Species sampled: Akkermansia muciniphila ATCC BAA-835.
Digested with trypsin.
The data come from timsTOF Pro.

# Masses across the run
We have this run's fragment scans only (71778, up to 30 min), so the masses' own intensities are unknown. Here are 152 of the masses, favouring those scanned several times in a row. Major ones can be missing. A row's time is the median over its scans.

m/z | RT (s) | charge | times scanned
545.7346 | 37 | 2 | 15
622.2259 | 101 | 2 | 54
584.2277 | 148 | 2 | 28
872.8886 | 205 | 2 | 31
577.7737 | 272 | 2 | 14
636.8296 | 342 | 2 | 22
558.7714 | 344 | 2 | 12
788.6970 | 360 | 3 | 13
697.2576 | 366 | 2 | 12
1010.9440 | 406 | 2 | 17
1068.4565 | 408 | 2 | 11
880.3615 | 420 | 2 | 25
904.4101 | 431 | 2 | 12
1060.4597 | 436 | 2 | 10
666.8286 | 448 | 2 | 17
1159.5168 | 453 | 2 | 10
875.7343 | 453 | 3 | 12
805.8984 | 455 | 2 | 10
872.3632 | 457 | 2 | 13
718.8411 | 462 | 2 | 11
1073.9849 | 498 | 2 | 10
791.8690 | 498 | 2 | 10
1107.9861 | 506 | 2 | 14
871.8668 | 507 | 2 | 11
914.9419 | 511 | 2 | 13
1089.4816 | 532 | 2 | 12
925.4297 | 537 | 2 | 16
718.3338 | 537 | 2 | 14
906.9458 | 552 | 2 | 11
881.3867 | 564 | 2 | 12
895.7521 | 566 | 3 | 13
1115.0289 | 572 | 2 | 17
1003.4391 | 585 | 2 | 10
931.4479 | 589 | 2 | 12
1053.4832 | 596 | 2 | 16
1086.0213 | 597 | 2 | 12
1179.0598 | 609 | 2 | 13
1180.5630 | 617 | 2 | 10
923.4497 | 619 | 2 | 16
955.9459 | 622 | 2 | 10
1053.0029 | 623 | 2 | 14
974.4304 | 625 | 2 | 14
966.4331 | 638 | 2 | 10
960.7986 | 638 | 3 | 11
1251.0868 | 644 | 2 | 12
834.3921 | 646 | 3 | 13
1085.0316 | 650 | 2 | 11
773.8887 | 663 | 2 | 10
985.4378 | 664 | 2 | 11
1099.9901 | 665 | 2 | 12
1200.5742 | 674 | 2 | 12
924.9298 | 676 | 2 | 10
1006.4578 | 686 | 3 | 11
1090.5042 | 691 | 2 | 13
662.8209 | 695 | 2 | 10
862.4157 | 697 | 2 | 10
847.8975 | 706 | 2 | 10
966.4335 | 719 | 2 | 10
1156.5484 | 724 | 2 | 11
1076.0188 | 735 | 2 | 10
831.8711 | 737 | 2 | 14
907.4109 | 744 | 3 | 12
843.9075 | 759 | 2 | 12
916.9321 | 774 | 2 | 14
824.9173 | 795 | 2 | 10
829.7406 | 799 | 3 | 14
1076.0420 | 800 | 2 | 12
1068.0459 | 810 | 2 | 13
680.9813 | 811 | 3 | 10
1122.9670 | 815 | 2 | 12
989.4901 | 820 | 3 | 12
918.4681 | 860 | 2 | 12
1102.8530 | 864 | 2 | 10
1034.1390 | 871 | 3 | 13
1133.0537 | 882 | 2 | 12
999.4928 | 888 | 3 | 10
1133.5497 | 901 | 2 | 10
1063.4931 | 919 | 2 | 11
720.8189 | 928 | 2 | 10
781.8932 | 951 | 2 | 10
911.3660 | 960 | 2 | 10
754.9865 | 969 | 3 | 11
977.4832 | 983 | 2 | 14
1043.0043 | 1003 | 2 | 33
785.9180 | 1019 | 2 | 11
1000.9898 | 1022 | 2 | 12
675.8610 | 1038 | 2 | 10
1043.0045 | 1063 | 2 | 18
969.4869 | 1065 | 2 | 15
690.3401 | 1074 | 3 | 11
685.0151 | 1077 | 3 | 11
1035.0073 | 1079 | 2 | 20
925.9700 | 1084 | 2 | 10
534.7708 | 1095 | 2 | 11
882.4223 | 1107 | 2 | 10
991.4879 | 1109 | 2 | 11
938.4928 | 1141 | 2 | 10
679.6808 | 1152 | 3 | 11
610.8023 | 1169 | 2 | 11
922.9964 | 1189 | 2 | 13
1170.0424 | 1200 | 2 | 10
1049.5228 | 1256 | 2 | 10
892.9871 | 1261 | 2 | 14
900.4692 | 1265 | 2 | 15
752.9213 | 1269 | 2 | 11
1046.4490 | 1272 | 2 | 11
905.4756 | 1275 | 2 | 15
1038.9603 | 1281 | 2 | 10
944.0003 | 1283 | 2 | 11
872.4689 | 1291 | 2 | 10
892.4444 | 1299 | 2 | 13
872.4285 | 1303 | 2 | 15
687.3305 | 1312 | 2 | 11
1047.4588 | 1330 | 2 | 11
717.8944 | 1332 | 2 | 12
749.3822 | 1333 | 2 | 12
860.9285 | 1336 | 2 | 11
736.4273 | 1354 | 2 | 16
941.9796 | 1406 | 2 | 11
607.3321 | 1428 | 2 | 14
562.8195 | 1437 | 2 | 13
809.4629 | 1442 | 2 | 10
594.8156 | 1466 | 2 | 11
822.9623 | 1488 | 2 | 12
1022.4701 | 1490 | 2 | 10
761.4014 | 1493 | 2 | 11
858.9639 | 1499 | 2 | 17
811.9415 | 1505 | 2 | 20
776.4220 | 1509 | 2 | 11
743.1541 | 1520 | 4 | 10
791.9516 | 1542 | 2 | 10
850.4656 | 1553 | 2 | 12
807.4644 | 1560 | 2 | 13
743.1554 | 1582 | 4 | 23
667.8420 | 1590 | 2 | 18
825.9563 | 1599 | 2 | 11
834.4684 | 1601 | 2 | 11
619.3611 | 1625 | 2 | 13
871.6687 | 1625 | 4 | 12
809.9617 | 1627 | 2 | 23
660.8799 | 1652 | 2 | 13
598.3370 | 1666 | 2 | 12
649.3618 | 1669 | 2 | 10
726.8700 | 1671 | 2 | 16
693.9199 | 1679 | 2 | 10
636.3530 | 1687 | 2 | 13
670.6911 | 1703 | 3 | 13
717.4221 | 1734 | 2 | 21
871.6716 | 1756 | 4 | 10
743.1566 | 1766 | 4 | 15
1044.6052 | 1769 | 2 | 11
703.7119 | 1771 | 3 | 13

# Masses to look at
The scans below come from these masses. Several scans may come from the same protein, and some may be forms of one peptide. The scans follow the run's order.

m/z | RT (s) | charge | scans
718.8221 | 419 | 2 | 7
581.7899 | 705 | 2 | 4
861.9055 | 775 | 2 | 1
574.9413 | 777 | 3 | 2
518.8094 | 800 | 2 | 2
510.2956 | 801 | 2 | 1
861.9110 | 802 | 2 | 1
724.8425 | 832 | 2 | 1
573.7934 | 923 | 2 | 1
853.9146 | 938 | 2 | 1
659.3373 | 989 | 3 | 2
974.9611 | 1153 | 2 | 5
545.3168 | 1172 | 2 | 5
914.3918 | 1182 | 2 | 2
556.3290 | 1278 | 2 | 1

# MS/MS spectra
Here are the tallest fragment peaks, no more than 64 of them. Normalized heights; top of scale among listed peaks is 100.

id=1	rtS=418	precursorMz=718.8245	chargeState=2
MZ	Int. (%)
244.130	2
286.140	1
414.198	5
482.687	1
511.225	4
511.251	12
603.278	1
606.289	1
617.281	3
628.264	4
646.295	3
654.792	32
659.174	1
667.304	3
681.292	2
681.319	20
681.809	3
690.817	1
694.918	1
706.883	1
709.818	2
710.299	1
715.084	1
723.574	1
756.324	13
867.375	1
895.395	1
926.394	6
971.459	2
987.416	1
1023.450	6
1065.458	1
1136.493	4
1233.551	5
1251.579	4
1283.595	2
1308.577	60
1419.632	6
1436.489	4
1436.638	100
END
Matches:
  DM(+15.99)SARTFTPP(+15.99)PAN [35%]
  something unlisted [65%]
Identified fragments: 414.198 -> y4; 511.251 -> y5; 617.281 -> b11++; 709.818 -> prec-H2O++; 926.394 -> b8; 1023.450 -> b9; 1136.493 -> b10; 1233.551 -> b11; 1436.638 -> prec

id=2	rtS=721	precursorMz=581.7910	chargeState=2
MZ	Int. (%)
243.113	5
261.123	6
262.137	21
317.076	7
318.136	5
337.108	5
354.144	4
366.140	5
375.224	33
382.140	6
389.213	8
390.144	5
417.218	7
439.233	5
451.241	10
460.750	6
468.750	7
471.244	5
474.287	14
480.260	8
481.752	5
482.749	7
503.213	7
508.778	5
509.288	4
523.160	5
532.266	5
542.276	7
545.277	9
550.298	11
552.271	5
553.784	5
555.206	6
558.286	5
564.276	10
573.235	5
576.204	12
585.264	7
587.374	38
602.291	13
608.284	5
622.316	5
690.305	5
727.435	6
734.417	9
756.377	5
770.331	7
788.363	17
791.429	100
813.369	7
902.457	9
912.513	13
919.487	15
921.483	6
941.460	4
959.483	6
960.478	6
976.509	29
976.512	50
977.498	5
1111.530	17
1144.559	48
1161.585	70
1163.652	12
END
Matches:
  GEGQGM(+15.99)LVLDK [99%]
Identified fragments: 262.137 -> y2; 354.144 -> b4-H2O; 375.224 -> y3; 390.144 -> int. GQGM(+15.99); 417.218 -> int. GM(+15.99)LV; 451.241 -> y8-H2O++; 474.287 -> y4; 576.204 -> b6; 587.374 -> y5; 727.435 -> y7-CH4SO; 734.417 -> y6; 788.363 -> b8; 791.429 -> y7; 902.457 -> y8-NH3; 912.513 -> y9-CH4SO; 919.487 -> y8; 959.483 -> y9-NH3; 960.478 -> y9-NH3 13C; 976.512 -> y9

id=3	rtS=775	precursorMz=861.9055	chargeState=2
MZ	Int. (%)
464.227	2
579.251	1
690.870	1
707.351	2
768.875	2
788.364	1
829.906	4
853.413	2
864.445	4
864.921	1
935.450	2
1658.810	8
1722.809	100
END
Matches:
  GEGQGM(+15.99)LVLDKDMSAR [90%]
Identified fragments: 464.227 -> y4; 579.251 -> y5; 707.351 -> y6; 768.875 -> y14++; 788.364 -> b8; 829.906 -> prec-CH4SO++; 853.413 -> prec-NH3++; 935.450 -> y8; 1722.809 -> prec

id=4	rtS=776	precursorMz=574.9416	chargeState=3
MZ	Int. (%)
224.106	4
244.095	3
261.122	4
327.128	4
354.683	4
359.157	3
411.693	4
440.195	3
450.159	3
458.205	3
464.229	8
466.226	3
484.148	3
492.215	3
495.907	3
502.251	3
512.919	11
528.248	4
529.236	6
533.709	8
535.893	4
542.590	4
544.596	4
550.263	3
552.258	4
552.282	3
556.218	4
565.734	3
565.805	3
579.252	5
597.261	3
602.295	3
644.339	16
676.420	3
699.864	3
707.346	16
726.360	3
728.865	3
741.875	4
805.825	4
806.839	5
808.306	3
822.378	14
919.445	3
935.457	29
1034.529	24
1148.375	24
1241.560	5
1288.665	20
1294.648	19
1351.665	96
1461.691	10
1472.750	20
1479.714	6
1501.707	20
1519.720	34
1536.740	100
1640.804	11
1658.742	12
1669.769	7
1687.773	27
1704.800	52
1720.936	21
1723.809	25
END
Same neutral mass as scan 3, in a different charge state and at about the same time. The peaks in common include scan 3's y4, y5, y6 and y8.
Matches:
  GEGQGM(+15.99)LVLDKDMSAR [99%]
Identified fragments: 224.106 -> y4-NH3++; 244.095 -> b3; 359.157 -> int. DKD; 411.693 -> y7++; 464.229 -> y4; 512.919 -> y14+++; 565.805 -> y10-NH3++; 579.252 -> y5; 707.346 -> y6; 822.378 -> y7; 935.457 -> y8; 1034.529 -> y9; 1241.560 -> b12-H2O; 1294.648 -> y11; 1351.665 -> y12; 1461.691 -> y13-H2O; 1472.750 -> y14-CH4SO; 1479.714 -> y13; 1519.720 -> y14-NH3; 1536.740 -> y14

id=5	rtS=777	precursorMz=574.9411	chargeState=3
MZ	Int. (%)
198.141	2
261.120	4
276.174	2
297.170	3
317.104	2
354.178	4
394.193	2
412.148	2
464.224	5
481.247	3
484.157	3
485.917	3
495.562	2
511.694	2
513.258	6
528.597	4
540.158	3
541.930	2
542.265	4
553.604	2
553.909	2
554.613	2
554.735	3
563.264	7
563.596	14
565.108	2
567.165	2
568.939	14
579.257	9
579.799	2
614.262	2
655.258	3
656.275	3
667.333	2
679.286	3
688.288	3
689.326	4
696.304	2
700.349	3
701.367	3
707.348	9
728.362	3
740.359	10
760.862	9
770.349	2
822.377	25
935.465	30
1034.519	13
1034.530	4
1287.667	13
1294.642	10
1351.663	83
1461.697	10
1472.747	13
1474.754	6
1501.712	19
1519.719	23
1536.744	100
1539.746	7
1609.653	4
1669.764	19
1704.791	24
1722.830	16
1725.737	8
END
Same precursor as scan 4 and at about the same time. Shared peaks include scan 4's y5, y6, y7, y8, y9, y11, y12 and y14.
Matches:
  GEGQGM(+15.99)LVLDKDMSAR [99%]
Identified fragments: 354.178 -> y6++; 412.148 -> b5-NH3; 464.224 -> y4; 568.939 -> prec-H2O+++; 579.257 -> y5; 667.333 -> y12-H2O++; 707.348 -> y6; 740.359 -> y13++; 770.349 -> b8-H2O; 822.377 -> y7; 935.465 -> y8; 1034.530 -> y9; 1287.667 -> y12-CH4SO; 1294.642 -> y11; 1351.663 -> y12; 1461.697 -> y13-H2O; 1472.747 -> y14-CH4SO; 1519.719 -> y14-NH3; 1536.744 -> y14

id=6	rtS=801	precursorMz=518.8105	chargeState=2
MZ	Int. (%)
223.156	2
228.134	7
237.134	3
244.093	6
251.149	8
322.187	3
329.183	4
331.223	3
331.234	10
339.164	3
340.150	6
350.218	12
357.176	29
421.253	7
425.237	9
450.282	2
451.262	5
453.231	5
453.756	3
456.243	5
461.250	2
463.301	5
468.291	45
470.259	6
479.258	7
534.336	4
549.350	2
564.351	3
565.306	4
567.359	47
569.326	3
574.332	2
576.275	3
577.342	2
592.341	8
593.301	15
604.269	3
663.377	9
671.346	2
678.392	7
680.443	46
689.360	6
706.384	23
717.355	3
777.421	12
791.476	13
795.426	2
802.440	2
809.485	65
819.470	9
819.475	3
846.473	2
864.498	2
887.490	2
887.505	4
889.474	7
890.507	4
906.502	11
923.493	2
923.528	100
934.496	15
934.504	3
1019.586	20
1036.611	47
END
Matches:
  INELVHLAK [99%]
Identified fragments: 223.156 -> int. HL-CO; 228.134 -> b2; 237.134 -> int. VH; 244.093 -> int. NE; 251.149 -> int. HL; 322.187 -> int. HLA; 329.183 -> a3; 331.234 -> y3; 339.164 -> b3-H2O; 340.150 -> b3-NH3; 350.218 -> int. LVH; 357.176 -> b3; 421.253 -> int. VHLA; 450.282 -> y4-H2O; 451.262 -> y4-NH3; 453.231 -> b4-NH3; 453.756 -> y8-NH3++; 456.243 -> int. NELV; 463.301 -> int. LVHL; 468.291 -> y4; 470.259 -> b4; 479.258 -> int. ELVH; 567.359 -> y5; 569.326 -> b5; 678.392 -> a6; 680.443 -> y6; 689.360 -> b6-NH3; 706.384 -> b6; 791.476 -> y7-H2O; 802.440 -> b7-NH3; 809.485 -> y7; 819.470 -> b7; 890.507 -> b8; 906.502 -> y8-NH3; 923.528 -> y8; 1036.611 -> prec

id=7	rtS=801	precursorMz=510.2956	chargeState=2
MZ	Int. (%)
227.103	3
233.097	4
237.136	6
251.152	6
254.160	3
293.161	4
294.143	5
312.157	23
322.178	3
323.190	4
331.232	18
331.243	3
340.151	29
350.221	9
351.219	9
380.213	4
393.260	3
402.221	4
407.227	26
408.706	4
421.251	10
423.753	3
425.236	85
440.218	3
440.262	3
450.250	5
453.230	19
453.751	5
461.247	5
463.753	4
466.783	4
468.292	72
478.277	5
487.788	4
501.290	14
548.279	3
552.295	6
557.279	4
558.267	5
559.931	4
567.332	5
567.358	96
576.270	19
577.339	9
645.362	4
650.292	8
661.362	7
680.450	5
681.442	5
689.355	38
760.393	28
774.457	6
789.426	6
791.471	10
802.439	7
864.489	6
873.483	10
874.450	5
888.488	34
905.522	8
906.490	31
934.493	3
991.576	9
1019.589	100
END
Against scan 6, the neutral mass is about 17.03 Da lighter. Recurring here: that scan's y3, y4, y5 and y6. Moved by the same mass: scan 6's b3 to 340.151, b4 to 453.230, b5 to 552.295, b6 to 689.355, b7 to 802.439.
Matches:
  IN(-17.03)ELVHLAK [75%]
  something unlisted [25%]
Identified fragments: 312.157 -> a3; 331.232 -> y3; 340.151 -> b3; 421.251 -> int. VHLA; 425.236 -> a4; 453.230 -> b4; 453.751 -> y8++; 468.292 -> y4; 501.290 -> prec-H2O++; 552.295 -> b5; 567.358 -> y5; 661.362 -> a6; 680.450 -> y6; 689.355 -> b6; 791.471 -> y7-H2O; 802.439 -> b7; 873.483 -> b8; 888.488 -> y8-H2O; 906.490 -> y8

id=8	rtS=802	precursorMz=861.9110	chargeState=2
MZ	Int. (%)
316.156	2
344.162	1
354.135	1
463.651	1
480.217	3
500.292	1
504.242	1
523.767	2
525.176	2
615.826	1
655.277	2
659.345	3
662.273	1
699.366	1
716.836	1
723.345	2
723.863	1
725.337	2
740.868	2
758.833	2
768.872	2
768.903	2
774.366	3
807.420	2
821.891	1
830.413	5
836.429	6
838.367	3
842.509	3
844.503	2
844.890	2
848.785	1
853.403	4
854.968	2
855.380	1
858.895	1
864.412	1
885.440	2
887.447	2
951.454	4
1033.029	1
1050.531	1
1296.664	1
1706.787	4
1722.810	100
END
Matches:
  GEGQGMLVLDKDM(+15.99)SAR [90%]
Identified fragments: 316.156 -> y3-NH3; 354.135 -> b4-H2O; 480.217 -> y4; 655.277 -> b7-H2O; 659.345 -> y6-CH4SO; 723.345 -> y6; 768.872 -> y14++; 774.366 -> y7-CH4SO; 838.367 -> y7; 853.403 -> prec-NH3++; 885.440 -> b9; 887.447 -> y8-CH4SO; 951.454 -> y8; 1050.531 -> y9; 1722.810 -> prec

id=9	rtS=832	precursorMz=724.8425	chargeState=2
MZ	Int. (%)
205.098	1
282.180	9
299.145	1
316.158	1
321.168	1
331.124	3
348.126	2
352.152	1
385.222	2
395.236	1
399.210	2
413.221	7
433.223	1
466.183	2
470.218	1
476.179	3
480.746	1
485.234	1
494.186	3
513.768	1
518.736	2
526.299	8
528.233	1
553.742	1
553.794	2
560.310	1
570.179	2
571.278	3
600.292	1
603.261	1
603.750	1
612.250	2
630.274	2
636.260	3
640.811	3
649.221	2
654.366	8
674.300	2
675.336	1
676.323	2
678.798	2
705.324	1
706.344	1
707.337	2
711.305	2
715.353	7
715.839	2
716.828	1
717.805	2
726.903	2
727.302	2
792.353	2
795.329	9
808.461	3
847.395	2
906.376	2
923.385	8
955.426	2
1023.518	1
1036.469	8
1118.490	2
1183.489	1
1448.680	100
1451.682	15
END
Matches:
  PALMIQGTC(+57.02)SDAGK [75%]
  something unlisted [25%]
Identified fragments: 282.180 -> b3; 331.124 -> int. SDAG; 413.221 -> b4; 518.736 -> y10++; 526.299 -> b5; 640.811 -> y12++; 654.366 -> b6; 676.323 -> y13++; 715.839 -> prec-H2O++; 795.329 -> y8; 923.385 -> y9; 955.426 -> b9-NH3; 1036.469 -> y10; 1448.680 -> prec

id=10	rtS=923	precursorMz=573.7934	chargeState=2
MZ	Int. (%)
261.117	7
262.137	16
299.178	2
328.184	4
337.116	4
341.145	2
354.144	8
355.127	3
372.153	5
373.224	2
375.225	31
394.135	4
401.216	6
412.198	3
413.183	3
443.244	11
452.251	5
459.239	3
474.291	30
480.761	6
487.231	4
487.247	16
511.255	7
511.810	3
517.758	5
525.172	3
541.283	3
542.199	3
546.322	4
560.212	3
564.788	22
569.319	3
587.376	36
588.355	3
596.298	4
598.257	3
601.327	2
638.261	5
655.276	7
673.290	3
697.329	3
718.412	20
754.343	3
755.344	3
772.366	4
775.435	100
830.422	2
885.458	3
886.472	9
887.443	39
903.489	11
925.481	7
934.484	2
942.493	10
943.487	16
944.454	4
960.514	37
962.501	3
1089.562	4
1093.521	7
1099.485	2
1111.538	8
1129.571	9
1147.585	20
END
Relative to scan 2, this peptide measures about 16.00 Da lighter. Recurring here: that scan's y2, y3, y4 and y5. Shifted by that mass: that scan's b6 to 560.212, b8 to 772.366, y6 to 718.412, y7 to 775.435, y8 to 903.489.
Matches:
  GEGQGMLVLDK [99%]
Identified fragments: 262.137 -> y2; 328.184 -> int. VLD; 354.144 -> b4-H2O; 355.127 -> b4-NH3; 372.153 -> b4; 375.225 -> y3; 443.244 -> y8-H2O++; 452.251 -> y8++; 474.291 -> y4; 480.761 -> y9++; 542.199 -> b6-H2O; 560.212 -> b6; 564.788 -> prec-H2O++; 587.376 -> y5; 655.276 -> b7-H2O; 673.290 -> b7; 718.412 -> y6; 754.343 -> b8-H2O; 755.344 -> b8-NH3; 772.366 -> b8; 775.435 -> y7; 885.458 -> b9; 886.472 -> y8-NH3; 903.489 -> y8; 942.493 -> y9-H2O; 943.487 -> y9-NH3; 960.514 -> y9; 1089.562 -> y10

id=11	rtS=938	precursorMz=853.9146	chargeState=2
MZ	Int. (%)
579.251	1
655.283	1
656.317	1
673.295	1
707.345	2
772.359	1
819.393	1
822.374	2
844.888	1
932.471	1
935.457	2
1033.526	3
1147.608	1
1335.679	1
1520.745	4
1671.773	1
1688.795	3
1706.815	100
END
Compared with scan 3, the neutral mass is about 15.98 Da lighter. The peaks in common include scan 3's y5, y6 and y8.
Matches:
  GEGQGMLVLDKDMSAR [90%]
Identified fragments: 579.251 -> y5; 655.283 -> b7-H2O; 673.295 -> b7; 707.345 -> y6; 772.359 -> b8; 822.374 -> y7; 935.457 -> y8; 1147.608 -> y10; 1335.679 -> y12; 1520.745 -> y14; 1706.815 -> prec

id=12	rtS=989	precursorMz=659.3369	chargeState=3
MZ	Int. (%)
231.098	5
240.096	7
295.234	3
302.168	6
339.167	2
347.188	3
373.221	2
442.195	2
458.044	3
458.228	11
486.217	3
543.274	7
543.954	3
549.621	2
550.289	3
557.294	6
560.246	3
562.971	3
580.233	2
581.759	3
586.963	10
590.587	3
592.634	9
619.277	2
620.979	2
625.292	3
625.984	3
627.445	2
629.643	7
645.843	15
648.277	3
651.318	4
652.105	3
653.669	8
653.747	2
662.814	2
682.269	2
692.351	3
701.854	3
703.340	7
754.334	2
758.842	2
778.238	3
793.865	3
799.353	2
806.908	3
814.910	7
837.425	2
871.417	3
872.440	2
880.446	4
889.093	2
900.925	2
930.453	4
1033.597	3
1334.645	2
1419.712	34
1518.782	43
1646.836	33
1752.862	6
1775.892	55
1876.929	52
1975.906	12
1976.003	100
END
Matches:
  VTEQVEEEETVKDIISK [30%]
  something unlisted [70%]
Identified fragments: 231.098 -> int. TE; 302.168 -> a3; 458.228 -> b4; 486.217 -> int. EQVE; 549.621 -> y14+++; 557.294 -> b5; 592.634 -> y15+++; 645.843 -> y11++; 653.669 -> prec-NH3+++; 701.854 -> y12-NH3++; 758.842 -> b13++; 814.910 -> y14-H2O++; 930.453 -> y16-NH3++; 1419.712 -> y12; 1518.782 -> y13; 1646.836 -> y14; 1775.892 -> y15; 1876.929 -> y16; 1976.003 -> prec

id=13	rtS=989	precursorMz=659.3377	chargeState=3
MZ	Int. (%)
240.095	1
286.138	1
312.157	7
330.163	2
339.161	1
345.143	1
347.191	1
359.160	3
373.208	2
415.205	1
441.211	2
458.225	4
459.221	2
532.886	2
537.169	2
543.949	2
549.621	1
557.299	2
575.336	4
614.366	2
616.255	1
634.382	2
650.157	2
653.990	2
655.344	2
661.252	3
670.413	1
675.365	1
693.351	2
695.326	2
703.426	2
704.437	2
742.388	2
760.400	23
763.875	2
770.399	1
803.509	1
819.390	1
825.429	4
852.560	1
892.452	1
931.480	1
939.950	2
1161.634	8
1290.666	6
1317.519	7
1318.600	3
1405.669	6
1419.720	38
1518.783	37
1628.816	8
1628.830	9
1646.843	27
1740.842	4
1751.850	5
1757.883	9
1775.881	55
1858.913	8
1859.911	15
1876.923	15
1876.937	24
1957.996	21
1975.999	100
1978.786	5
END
Matches:
  VTEQVEEEETVKDIISK [99%]
Identified fragments: 312.157 -> b3-H2O; 330.163 -> b3; 458.225 -> b4; 549.621 -> y14+++; 557.299 -> b5; 575.336 -> y5; 703.426 -> y6; 1161.634 -> y10; 1290.666 -> y11; 1419.720 -> y12; 1518.783 -> y13; 1628.830 -> y14-H2O; 1646.843 -> y14; 1757.883 -> y15-H2O; 1775.881 -> y15; 1858.913 -> y16-H2O; 1859.911 -> y16-NH3; 1876.937 -> y16; 1975.999 -> prec

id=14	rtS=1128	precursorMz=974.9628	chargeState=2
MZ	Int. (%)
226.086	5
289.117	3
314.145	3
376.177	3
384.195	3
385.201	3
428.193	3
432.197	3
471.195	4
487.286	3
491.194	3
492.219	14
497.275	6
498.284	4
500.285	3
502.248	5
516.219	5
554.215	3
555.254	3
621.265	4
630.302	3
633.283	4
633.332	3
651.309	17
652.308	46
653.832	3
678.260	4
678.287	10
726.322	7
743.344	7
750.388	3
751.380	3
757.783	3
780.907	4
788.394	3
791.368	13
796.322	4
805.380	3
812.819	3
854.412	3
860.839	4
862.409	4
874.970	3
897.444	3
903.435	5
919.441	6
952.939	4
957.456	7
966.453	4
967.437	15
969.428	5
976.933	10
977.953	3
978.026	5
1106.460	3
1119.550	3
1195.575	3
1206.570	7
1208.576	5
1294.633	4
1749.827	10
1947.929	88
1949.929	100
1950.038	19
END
Matches:
  AQNMALNSGVTALGEEMGR [99%]
Identified fragments: 314.145 -> b3; 492.219 -> y4; 516.219 -> b5; 621.265 -> y5; 652.308 -> y13-NH3++; 678.287 -> y6; 726.322 -> b7-NH3; 743.344 -> b7; 791.368 -> y7; 862.409 -> y8; 966.453 -> prec-NH3++; 969.428 -> b10-NH3; 1119.550 -> y11; 1206.570 -> y12; 1749.827 -> y17

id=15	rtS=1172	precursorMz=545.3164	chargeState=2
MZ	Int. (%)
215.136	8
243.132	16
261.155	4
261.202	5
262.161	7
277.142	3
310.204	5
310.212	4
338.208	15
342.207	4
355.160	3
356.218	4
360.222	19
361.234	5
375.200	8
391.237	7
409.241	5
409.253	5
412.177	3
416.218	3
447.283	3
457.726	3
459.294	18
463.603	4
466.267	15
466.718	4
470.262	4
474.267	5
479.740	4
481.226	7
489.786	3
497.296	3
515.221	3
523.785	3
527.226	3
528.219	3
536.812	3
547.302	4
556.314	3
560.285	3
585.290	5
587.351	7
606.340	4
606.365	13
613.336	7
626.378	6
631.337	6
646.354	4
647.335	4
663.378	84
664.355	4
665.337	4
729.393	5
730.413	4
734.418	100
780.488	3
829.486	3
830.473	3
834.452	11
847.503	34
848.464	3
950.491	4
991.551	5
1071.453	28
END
Matches:
  ELLAGFVVNK [99%]
Identified fragments: 215.136 -> a2; 243.132 -> b2; 261.155 -> y2; 338.208 -> b3-H2O; 356.218 -> b3; 360.222 -> y3; 375.200 -> int. AGFV; 409.241 -> b4-H2O; 459.294 -> y4; 466.267 -> b5-H2O; 536.812 -> prec-NH3++; 606.365 -> y5; 613.336 -> b6-H2O; 631.337 -> b6; 646.354 -> y6-NH3; 663.378 -> y6; 730.413 -> b7; 734.418 -> y7; 829.486 -> b8; 830.473 -> y8-NH3; 847.503 -> y8

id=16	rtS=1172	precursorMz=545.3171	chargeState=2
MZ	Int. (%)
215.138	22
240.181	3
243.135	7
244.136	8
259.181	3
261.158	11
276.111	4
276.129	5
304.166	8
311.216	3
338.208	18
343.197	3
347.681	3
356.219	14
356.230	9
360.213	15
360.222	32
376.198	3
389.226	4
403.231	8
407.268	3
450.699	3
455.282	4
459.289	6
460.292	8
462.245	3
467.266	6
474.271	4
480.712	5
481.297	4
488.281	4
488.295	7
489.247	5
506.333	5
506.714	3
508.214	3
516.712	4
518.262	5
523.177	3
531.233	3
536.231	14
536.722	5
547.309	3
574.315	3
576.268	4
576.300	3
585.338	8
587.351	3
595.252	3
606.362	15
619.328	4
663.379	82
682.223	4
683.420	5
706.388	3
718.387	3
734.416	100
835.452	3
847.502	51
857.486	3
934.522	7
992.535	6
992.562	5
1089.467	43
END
Same precursor as scan 15 and at about the same time. Recurring here: that scan's b3, y2, y3, y4, y5, y6, y7 and y8.
Matches:
  ELLAGFVVNK [99%]
Identified fragments: 215.138 -> a2; 243.135 -> b2; 261.158 -> y2; 304.166 -> int. GFV; 338.208 -> b3-H2O; 343.197 -> y3-NH3; 356.219 -> b3; 360.222 -> y3; 403.231 -> int. GFVV; 459.289 -> y4; 606.362 -> y5; 663.379 -> y6; 734.416 -> y7; 847.502 -> y8

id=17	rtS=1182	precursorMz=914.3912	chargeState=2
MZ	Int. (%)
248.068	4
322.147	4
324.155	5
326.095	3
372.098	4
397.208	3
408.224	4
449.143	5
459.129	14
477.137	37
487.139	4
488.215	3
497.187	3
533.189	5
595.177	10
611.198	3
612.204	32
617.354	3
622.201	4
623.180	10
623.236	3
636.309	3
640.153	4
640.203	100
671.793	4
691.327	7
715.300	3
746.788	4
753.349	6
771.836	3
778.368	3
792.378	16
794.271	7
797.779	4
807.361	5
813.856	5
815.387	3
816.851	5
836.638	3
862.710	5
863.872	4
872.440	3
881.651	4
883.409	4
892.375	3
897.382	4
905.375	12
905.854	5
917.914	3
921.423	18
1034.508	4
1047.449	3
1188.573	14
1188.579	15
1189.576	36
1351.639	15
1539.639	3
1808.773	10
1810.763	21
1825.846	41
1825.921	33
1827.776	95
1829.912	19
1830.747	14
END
Matches:
  DC(+57.02)SNYPGLETGC(+57.02)WLR [90%]
Identified fragments: 248.068 -> a2; 397.208 -> int. PGLE; 449.143 -> a4; 459.129 -> b4-H2O; 477.137 -> b4; 612.204 -> a5; 623.180 -> b5-NH3; 640.203 -> b5; 691.327 -> y5; 792.378 -> y6; 794.271 -> b7; 905.375 -> prec-H2O++; 921.423 -> y7; 1034.508 -> y8; 1188.579 -> y10; 1351.639 -> y11; 1827.776 -> prec

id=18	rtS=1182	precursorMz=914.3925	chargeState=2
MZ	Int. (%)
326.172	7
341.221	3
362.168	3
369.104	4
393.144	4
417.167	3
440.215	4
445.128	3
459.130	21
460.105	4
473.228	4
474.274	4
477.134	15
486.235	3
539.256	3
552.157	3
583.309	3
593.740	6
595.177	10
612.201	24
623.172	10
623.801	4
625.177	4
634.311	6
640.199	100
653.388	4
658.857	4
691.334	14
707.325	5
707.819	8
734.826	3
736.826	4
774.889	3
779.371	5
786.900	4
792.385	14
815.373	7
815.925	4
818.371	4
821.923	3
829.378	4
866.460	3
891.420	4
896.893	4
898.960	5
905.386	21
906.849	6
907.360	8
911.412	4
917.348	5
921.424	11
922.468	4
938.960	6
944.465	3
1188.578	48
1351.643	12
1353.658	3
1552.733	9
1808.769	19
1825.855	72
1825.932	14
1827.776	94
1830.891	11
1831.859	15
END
Same precursor as scan 17 and at about the same time. Shared peaks include scan 17's b4, b5, y5, y6, y7, y10 and y11.
Matches:
  DC(+57.02)SNYPGLETGC(+57.02)WLR [99%]
Identified fragments: 459.130 -> b4-H2O; 460.105 -> b4-NH3; 474.274 -> y3; 477.134 -> b4; 623.172 -> b5-NH3; 634.311 -> y4; 640.199 -> b5; 691.334 -> y5; 792.385 -> y6; 905.386 -> prec-H2O++; 907.360 -> b8; 921.424 -> y7; 1188.578 -> y10; 1351.643 -> y11; 1552.733 -> y13; 1827.776 -> prec

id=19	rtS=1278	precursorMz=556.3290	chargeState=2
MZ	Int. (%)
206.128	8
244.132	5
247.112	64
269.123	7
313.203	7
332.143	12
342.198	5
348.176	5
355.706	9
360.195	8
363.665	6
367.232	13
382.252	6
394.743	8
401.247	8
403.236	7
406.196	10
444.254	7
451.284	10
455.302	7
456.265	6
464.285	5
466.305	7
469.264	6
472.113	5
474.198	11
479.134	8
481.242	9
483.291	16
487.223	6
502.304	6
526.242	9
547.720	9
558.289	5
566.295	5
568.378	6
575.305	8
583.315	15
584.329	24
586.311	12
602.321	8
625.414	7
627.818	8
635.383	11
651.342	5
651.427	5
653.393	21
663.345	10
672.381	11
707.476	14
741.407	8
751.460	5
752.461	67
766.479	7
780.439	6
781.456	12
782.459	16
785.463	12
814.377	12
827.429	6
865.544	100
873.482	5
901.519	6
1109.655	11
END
Matches:
  TGKPVLGVIPM [65%]
  something unlisted [35%]
Identified fragments: 247.112 -> y2; 360.195 -> y3; 367.232 -> int. PVLG; 483.291 -> b5; 635.383 -> b7-H2O; 653.393 -> b7; 752.461 -> b8; 865.544 -> b9

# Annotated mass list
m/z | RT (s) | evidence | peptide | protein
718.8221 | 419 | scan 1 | DM(+15.99)SARTFTPP(+15.99)PAN (only a guess) | Ferritin (A0A2N8IAX4), if the peptide is right
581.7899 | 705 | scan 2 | GEGQGM(+15.99)LVLDK | Ferritin (A0A2N8IAX4)
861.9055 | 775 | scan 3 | GEGQGM(+15.99)LVLDKDMSAR | Ferritin (A0A2N8IAX4)
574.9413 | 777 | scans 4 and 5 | GEGQGM(+15.99)LVLDKDMSAR | Ferritin (A0A2N8IAX4)
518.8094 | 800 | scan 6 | INELVHLAK | Ferritin (A0A2N8IAX4)
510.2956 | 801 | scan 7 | IN(-17.03)ELVHLAK (uncertain) | Ferritin (A0A2N8IAX4), if the peptide is right
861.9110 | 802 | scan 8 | GEGQGMLVLDKDM(+15.99)SAR | Ferritin (A0A2N8IAX4)
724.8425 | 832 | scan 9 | PALMIQGTC(+57.02)SDAGK (uncertain) | cobQ, if the peptide is right
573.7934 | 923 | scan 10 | GEGQGMLVLDK | Ferritin (A0A2N8IAX4)
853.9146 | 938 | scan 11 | GEGQGMLVLDKDMSAR | Ferritin (A0A2N8IAX4)
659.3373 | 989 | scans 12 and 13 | VTEQVEEEETVKDIISK | Ferritin (A0A2N8IAX4)
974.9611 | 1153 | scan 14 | AQNMALNSGVTALGEEMGR | cobQ
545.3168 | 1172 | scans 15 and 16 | ELLAGFVVNK | cobQ
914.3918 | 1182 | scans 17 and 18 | DC(+57.02)SNYPGLETGC(+57.02)WLR | cobQ
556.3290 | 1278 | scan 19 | TGKPVLGVIPM (uncertain) | cobQ, if the peptide is right

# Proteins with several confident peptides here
- Scans 2, 3, 4, 5, 6, 8, 10, 11 and 13: 4 peptides of Ferritin (CXU09_11895, A0A2N8IAX4). These scans cover residues 101-109, 124-140 and 146-161 of its 169 residues. Scans 1, 7 and 12 may belong here too.
- Scans 14, 15, 16, 17 and 18: 3 peptides of Cobyric acid synthase (cobQ, B2UM57). These scans cover residues 321-335, 405-423 and 554-563 of its 858 residues. Scans 9 and 19 may belong here too.